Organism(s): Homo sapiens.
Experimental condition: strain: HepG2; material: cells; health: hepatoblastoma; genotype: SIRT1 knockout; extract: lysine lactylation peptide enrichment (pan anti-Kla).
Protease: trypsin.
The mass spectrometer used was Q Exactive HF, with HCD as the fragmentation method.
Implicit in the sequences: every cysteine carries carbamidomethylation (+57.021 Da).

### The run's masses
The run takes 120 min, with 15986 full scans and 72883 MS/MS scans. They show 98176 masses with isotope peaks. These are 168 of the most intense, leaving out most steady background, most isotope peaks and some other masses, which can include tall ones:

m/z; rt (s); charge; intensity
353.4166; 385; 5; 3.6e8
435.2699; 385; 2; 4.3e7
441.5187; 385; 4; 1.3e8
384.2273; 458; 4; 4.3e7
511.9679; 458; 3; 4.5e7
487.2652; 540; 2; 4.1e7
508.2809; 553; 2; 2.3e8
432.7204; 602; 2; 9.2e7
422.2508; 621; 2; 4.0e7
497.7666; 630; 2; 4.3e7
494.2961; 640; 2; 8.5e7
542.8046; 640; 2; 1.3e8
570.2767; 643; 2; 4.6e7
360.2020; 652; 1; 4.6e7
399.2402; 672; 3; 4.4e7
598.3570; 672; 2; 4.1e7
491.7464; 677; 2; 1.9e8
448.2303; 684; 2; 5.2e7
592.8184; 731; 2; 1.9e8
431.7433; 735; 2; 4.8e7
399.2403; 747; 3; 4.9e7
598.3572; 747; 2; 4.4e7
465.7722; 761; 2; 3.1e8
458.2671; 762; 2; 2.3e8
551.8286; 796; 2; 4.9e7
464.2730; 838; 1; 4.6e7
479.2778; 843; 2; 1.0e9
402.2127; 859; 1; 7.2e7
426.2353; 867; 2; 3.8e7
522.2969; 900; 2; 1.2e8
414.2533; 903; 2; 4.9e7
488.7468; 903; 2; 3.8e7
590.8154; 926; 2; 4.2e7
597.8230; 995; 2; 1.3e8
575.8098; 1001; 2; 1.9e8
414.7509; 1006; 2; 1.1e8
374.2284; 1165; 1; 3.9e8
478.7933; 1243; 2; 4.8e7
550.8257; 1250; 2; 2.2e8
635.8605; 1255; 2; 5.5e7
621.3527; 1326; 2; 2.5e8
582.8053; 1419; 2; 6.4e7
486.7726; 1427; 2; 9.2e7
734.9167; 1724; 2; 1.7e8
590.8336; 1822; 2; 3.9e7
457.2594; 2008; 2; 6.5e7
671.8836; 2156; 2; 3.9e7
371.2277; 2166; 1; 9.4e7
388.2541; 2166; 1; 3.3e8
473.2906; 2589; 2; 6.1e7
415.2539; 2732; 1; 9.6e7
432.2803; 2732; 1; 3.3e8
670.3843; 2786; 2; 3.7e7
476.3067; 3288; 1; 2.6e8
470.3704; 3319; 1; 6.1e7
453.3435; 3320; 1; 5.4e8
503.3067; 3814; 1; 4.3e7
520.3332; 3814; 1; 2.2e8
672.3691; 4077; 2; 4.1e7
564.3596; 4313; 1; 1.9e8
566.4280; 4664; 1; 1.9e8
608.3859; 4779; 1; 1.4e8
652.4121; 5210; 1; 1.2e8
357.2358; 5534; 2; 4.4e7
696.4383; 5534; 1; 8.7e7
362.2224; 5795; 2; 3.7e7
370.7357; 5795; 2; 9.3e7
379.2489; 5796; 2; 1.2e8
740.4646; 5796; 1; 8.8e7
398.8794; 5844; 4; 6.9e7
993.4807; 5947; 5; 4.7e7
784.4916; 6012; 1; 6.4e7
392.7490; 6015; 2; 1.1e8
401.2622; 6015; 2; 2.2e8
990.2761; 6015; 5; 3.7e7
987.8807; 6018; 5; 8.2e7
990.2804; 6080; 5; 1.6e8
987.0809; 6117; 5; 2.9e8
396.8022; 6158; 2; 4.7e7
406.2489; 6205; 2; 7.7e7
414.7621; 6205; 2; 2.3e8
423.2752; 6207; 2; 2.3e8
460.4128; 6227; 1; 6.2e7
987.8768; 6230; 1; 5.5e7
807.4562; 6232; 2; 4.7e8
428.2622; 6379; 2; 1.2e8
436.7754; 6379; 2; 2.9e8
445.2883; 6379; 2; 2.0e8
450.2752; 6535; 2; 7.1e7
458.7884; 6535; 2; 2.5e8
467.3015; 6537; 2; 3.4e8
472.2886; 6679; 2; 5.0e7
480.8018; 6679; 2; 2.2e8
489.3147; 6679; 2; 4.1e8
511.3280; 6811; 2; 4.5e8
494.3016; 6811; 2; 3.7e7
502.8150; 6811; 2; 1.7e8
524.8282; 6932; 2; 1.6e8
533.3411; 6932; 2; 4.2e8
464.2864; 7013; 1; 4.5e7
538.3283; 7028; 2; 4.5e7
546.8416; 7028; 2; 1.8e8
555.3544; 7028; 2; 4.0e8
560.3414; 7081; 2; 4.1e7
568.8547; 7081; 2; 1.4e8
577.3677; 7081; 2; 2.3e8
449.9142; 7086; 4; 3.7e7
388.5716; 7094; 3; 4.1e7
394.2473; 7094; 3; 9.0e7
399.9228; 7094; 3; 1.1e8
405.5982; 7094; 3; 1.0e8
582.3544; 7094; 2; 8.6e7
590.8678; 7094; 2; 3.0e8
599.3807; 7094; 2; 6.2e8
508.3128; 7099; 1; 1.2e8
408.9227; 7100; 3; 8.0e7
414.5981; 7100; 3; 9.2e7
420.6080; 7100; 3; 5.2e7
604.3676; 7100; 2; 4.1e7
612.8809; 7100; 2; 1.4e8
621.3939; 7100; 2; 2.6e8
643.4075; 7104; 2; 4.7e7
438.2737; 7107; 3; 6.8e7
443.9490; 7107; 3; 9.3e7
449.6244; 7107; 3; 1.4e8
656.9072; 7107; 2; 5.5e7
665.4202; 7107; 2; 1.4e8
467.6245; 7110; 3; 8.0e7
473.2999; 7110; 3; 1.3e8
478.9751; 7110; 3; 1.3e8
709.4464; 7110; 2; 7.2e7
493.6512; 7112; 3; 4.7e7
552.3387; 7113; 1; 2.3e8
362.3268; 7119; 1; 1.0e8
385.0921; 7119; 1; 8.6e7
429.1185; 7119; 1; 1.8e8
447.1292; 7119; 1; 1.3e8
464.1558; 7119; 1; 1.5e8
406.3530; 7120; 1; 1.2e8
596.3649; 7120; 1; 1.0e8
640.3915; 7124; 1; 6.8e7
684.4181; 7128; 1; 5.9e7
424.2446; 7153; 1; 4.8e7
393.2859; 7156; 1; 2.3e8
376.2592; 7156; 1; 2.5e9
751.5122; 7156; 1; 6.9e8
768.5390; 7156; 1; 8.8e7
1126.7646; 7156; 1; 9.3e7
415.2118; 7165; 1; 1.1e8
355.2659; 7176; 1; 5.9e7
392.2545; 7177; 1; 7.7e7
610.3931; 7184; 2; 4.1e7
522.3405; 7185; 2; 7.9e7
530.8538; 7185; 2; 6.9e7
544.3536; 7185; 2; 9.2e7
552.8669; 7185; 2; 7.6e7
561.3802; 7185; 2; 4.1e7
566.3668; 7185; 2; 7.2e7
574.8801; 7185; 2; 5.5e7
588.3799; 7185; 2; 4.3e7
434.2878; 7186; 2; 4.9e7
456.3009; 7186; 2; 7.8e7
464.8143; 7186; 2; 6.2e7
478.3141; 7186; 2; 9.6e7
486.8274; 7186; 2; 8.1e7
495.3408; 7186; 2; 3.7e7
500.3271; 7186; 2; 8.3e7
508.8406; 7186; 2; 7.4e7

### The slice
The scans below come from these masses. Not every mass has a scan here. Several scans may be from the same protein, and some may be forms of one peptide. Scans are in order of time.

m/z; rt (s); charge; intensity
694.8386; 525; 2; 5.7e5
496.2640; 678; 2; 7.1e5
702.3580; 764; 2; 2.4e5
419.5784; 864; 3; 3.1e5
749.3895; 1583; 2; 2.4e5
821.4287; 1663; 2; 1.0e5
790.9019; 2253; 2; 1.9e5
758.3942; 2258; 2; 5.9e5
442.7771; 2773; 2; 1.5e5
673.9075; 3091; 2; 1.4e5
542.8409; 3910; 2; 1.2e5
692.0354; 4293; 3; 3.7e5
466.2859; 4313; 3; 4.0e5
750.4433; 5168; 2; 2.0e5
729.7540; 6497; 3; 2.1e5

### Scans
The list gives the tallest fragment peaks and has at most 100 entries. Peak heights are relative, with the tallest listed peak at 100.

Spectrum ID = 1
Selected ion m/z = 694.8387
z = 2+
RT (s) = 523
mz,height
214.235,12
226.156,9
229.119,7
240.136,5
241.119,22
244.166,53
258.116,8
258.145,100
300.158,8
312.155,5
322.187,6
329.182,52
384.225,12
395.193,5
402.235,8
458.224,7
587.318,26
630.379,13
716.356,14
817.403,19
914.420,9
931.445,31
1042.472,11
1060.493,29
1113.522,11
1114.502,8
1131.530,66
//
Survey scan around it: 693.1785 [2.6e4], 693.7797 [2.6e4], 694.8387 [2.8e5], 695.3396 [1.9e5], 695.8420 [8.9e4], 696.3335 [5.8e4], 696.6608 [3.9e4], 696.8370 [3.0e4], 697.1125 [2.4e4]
Putative IDs:
1. GK(lac)AENTEGQGTPK - probable
Protein: DnaJ homolog subfamily C member 17 (DNAJC17, Q9NVM6)
Marked peaks: 258.145 [b2] | 1131.530 [y11] | 244.166 [y2] | 329.182 [b3] | 931.445 [y9] | 1060.493 [y10] | 587.318 [y6] | 241.119 [b2-NH3] | 817.403 [y8] | 716.356 [y7] | 384.225 [y4-H2O] | 1042.472 [y10-H2O] | 1113.522 [y11-H2O] | 914.420 [y9-NH3] | 226.156 [y2-H2O] | 1114.502 [y11-NH3] | 402.235 [y4] | 458.224 [b4] | 312.155 [b3-NH3] | 240.136 [b2-H2O]

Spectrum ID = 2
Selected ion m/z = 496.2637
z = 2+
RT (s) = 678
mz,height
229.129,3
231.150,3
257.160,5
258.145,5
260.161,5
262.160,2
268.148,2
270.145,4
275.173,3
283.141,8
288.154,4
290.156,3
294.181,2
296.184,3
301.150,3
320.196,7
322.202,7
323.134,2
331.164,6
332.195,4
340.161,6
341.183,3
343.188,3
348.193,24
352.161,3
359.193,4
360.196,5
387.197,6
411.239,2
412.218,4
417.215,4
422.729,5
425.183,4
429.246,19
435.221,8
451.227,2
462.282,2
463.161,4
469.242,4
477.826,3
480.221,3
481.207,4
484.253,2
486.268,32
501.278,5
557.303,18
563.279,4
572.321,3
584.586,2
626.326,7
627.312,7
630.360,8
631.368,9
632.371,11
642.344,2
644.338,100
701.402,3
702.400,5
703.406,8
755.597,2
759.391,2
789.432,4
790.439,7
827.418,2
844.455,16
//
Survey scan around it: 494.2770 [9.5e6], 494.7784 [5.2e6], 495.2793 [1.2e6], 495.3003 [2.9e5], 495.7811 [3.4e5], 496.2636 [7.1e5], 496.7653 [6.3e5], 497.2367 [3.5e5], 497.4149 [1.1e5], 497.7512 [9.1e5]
Putative IDs:
1. FK(lac)SAGPGQK - probable
Protein: UBX domain-containing protein 6 (UBXN6, Q9BZV1)
Marked peaks: 644.338 [y7] | 486.268 [y5] | 348.193 [b2] | 429.246 [y4] | 557.303 [y6] | 844.455 [y8] | 283.141 [int(PGQ)] | 435.221 [b3] | 627.312 [y7-NH3] | 320.196 [a2] | 626.326 [y7-H2O] | 340.161 [int(GPGQ)] | 331.164 [b2-NH3] | 260.161 [int(K(lac)S-CO)] | 422.729 [y8 2+] | 258.145 [y2-NH3] | 257.160 [y2-H2O] | 332.195 [y3] | 469.242 [y5-NH3] | 417.215 [b3-H2O] | 412.218 [y4-NH3] | 359.193 [int(K(lac)SA)] | 563.279 [b5] | 288.154 [int(K(lac)S)] | 270.145 [int(K(lac)S-H2O)] | 275.173 [y2] | 341.183 [int(K(lac)SA-H2O)] | 827.418 [b8-H2O] | 411.239 [y4-H2O]

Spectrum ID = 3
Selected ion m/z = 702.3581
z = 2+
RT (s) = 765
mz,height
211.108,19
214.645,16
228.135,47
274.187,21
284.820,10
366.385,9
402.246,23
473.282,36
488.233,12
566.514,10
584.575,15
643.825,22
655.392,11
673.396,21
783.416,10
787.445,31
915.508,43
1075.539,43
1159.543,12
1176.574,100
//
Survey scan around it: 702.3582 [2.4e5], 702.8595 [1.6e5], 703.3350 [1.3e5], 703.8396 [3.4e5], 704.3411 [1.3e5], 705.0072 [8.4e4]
Putative IDs:
1. VQTCQNK(lac)AQVR - probable
Protein: DNA-(apurinic or apyrimidinic site) endonuclease 2 (APEX2, Q9UBZ4)
Marked peaks: 1176.574 [y9] | 228.135 [b2] | 1075.539 [y8] | 915.508 [y7] | 473.282 [y4] | 787.445 [y6] | 402.246 [y3] | 643.825 [y10-H2O 2+] | 673.396 [y5] | 274.187 [y2] | 211.108 [b2-NH3] | 1159.543 [y9-NH3]

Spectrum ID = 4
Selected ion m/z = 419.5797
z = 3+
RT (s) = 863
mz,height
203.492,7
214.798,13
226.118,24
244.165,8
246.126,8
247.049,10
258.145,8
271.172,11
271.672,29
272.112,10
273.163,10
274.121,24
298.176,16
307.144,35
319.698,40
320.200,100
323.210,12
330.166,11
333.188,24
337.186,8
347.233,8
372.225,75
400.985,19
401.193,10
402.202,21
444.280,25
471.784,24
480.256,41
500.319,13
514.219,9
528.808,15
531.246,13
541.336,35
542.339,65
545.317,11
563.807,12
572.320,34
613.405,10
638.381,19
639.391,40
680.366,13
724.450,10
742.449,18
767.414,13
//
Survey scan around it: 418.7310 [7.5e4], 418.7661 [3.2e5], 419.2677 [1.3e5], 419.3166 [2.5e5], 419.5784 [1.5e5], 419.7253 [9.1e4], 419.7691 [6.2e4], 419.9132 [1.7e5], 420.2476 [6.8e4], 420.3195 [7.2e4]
Putative IDs:
1. LSNK(lac)ELKPQK - likely
Protein: DNA topoisomerase 2-alpha (TOP2A, P11388), if the peptide is right
Marked peaks: 372.225 [y3] | 572.320 [y9 2+] | 471.784 [y7 2+] | 402.202 [int(SNK(lac))] | 742.449 [y6] | 528.808 [y8 2+] | 531.246 [int(SNK(lac)E)] | 500.319 [y4] | 563.807 [y9-NH3 2+] | 613.405 [y5] | 258.145 [b4 2+]

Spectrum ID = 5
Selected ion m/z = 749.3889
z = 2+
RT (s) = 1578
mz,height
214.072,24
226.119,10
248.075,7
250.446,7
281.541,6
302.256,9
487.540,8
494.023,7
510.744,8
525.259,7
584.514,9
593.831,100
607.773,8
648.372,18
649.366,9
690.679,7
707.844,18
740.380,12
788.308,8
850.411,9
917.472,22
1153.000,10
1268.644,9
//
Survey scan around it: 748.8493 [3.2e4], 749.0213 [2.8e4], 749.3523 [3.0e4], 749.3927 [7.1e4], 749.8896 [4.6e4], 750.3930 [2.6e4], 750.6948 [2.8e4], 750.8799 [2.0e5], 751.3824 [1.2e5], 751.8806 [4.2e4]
Putative IDs: none found

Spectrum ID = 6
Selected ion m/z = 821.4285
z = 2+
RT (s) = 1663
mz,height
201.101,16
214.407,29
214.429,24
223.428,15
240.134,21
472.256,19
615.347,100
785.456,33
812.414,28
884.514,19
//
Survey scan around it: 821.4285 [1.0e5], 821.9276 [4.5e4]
Putative IDs:
1. EKQDEQVGLPGK(lac)GGK - unlikely
Protein: DNA topoisomerase 2-alpha (TOP2A, P11388), if the peptide is right
Marked peaks: 615.347 [y6] | 785.456 [y8] | 812.414 [p-H2O 2+] | 240.134 [b2-H2O] | 884.514 [y9]

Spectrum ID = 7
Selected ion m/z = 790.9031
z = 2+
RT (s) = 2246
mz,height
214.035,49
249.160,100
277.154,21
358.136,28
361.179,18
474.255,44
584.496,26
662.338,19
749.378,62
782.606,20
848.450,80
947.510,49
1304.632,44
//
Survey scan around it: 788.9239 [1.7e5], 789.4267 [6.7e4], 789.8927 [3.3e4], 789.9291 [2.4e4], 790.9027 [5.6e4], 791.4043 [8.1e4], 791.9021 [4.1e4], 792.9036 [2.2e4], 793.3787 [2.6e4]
Putative IDs:
1. YIDNQVVSTK(lac)GER - probable
Protein: CUE domain-containing protein 2 (CUEDC2, Q9H467)
Marked peaks: 249.160 [a2] | 848.450 [y7] | 749.378 [y6] | 947.510 [y8] | 1304.632 [y11] | 474.255 [y8 2+] | 358.136 [int(DNQ)] | 277.154 [b2] | 662.338 [y5] | 361.179 [y3]

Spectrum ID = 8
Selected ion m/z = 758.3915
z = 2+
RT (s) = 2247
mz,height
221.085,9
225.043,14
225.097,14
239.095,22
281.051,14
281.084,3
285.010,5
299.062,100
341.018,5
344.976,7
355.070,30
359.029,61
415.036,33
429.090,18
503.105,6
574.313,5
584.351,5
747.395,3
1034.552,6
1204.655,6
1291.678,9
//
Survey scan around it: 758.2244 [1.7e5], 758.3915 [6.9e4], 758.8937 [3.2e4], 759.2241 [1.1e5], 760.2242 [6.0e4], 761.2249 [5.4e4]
Putative IDs:
1. SHSGLSK(lac)GSVLSER - unlikely
Protein: DnaJ homolog subfamily C member 17 (DNAJC17, Q9NVM6), if the peptide is right
Marked peaks: 225.097 [b2] | 1291.678 [y12] | 1204.655 [y11] | 1034.552 [y9] | 574.313 [y10 2+] | 747.395 [y7]

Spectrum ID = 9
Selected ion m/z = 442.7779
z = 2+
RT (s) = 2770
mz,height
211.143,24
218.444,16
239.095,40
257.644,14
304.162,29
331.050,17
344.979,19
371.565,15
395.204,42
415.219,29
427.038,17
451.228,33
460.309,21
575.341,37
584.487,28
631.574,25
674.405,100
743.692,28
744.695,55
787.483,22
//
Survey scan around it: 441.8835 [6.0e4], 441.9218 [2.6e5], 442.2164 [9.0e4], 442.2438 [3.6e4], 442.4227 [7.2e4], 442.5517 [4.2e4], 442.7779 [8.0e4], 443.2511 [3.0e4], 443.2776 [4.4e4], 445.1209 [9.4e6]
Putative IDs:
1. PIVDK(lac)LK - probable
2. PIVDKLK(lac) - unlikely
The doubt is over which residue is modified.
Protein: Ubiquitin carboxyl-terminal hydrolase 36 (USP36, Q9P275)
Marked peaks, assuming the first: 674.405 [y5] | 575.341 [y4] | 415.219 [int(VDK(lac))] | 211.143 [b2] | 787.483 [y6] | 460.309 [y3]

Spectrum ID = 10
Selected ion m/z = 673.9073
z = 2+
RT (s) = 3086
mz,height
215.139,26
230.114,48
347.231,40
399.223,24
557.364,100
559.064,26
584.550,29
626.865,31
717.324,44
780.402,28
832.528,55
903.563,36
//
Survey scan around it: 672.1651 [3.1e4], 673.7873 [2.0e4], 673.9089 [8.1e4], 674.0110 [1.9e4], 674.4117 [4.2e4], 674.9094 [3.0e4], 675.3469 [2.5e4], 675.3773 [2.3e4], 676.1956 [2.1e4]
Putative IDs:
1. QTTLAFKPIK(lac)K - likely
2. QTTLAFKPIKK(lac) - unlikely
The doubt is over which residue is modified.
Protein: DNA topoisomerase 2-alpha (TOP2A, P11388), if the peptide is right
Marked peaks, assuming the first: 557.364 [y4] | 832.528 [y6] | 230.114 [b2] | 347.231 [y2] | 903.563 [y7] | 215.139 [int(TL)]

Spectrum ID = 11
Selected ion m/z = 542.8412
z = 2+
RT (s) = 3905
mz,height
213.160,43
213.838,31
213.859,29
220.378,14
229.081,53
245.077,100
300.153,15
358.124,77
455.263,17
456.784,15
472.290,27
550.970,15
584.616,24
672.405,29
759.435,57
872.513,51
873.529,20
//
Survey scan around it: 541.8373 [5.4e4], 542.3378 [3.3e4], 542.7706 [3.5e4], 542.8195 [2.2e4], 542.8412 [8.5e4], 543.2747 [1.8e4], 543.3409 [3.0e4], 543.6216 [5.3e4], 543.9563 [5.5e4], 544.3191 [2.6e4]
Putative IDs:
1. LVLSSLPK(lac)R - probable
Protein: Steroid hormone receptor ERR1 (ESRRA, P11474)
Marked peaks: 759.435 [y6] | 872.513 [y7] | 213.160 [b2] | 672.405 [y5] | 472.290 [y3] | 455.263 [y3-NH3]

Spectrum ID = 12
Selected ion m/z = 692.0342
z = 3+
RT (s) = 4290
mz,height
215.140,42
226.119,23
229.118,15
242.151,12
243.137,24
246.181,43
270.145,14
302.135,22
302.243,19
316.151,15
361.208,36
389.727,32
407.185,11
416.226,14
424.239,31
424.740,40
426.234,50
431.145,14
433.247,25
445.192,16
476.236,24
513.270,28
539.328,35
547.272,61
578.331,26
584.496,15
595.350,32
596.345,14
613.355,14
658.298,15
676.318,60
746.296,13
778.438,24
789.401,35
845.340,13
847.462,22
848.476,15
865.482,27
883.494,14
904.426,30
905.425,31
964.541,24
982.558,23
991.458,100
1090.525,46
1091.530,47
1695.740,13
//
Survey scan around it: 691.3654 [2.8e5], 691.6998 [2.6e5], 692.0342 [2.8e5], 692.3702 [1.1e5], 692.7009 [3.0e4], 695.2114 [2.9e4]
Putative IDs:
1. ELKPQK(lac)SVVSDLEADDVK as its M+2 isotope - likely
Protein: DNA topoisomerase 2-alpha (TOP2A, P11388), if the peptide is right
Marked peaks: 991.458 [y9] | 547.272 [y5] | 676.318 [y6] | 426.234 [int(PQK(lac))] | 1091.530 [y10 isotope] | 1090.525 [y10] | 246.181 [y2] | 215.140 [a2] | 361.208 [y3] | 789.401 [y7] | 389.727 [b6-H2O 2+] | 905.425 [y8 isotope] | 904.426 [y8] | 513.270 [int(PQK(lac)S)] | 865.482 [b7-H2O] | 578.331 [b5-H2O] | 433.247 [b7-H2O 2+] | 243.137 [b2] | 476.236 [y4] | 778.438 [b6-H2O] | 964.541 [b8-H2O] | 226.119 [int(PQ)] | 982.558 [b8] | 302.135 [int(VSD)] | 445.192 [int(SDLE)] | 658.298 [y6-H2O] | 229.118 [int(DL)] | 316.151 [int(SDL)] | 883.494 [b7] | 596.345 [b5] | 431.145 [int(EADD)]

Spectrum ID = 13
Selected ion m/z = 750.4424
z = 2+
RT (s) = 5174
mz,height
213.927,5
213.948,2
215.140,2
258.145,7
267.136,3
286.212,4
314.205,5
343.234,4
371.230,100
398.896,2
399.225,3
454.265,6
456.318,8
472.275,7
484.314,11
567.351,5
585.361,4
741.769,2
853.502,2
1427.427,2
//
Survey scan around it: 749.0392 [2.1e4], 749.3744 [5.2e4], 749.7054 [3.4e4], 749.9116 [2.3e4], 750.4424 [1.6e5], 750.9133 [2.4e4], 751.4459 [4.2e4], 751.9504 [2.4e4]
Putative IDs: not identified

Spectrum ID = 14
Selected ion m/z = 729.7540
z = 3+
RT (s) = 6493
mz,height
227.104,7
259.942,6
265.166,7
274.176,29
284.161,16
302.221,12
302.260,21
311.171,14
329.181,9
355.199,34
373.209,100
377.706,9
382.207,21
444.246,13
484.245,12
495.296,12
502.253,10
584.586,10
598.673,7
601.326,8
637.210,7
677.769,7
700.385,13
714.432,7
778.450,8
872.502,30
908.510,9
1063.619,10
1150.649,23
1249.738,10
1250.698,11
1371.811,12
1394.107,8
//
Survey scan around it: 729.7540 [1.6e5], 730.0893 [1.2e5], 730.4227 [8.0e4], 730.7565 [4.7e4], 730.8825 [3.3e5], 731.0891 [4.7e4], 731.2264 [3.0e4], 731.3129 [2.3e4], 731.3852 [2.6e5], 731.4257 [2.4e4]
Putative IDs:
1. K(lac)TAAPVNALVSHLLVVEPEK - possible
Protein: Steroid hormone receptor ERR1 (ESRRA, P11474), if the peptide is right
Marked peaks: 373.209 [b3] | 355.199 [b3-H2O] | 872.502 [y16 2+] | 274.176 [a2] | 1150.649 [y10] | 382.207 [int(APVN)] | 284.161 [b2-H2O] | 311.171 [int(PVN)] | 444.246 [b4] | 700.385 [y6] | 495.296 [int(PVNAL)] | 484.245 [y4-H2O] | 1249.738 [y11] | 1063.619 [y9] | 502.253 [y4] | 377.706 [b7 2+] | 601.326 [y5] | 227.104 [int(EP)]

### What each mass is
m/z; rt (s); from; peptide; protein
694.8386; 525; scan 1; GK(lac)AENTEGQGTPK; DNAJC17
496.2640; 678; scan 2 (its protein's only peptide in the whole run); FK(lac)SAGPGQK; UBXN6 (rests on one peptide)
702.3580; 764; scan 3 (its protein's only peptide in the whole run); VQTCQNK(lac)AQVR; APEX2 (rests on one peptide)
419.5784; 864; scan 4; LSNK(lac)ELKPQK (uncertain); TOP2A, if the peptide is right
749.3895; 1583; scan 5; unknown; -
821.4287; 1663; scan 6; EKQDEQVGLPGK(lac)GGK (only a guess); TOP2A, if the peptide is right
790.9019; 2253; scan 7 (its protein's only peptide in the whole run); YIDNQVVSTK(lac)GER; CUEDC2 (rests on one peptide)
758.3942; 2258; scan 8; SHSGLSK(lac)GSVLSER (only a guess); DNAJC17, if the peptide is right
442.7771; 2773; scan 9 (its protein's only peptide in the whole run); PIVDK(lac)LK (site uncertain); USP36 (rests on one peptide)
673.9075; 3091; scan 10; QTTLAFKPIK(lac)K (uncertain); TOP2A, if the peptide is right
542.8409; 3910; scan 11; LVLSSLPK(lac)R; ESRRA
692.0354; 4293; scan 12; ELKPQK(lac)SVVSDLEADDVK as its M+2 isotope (uncertain); TOP2A, if the peptide is right
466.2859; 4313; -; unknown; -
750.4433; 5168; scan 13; unknown; -
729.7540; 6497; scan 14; K(lac)TAAPVNALVSHLLVVEPEK (only a guess); ESRRA, if the peptide is right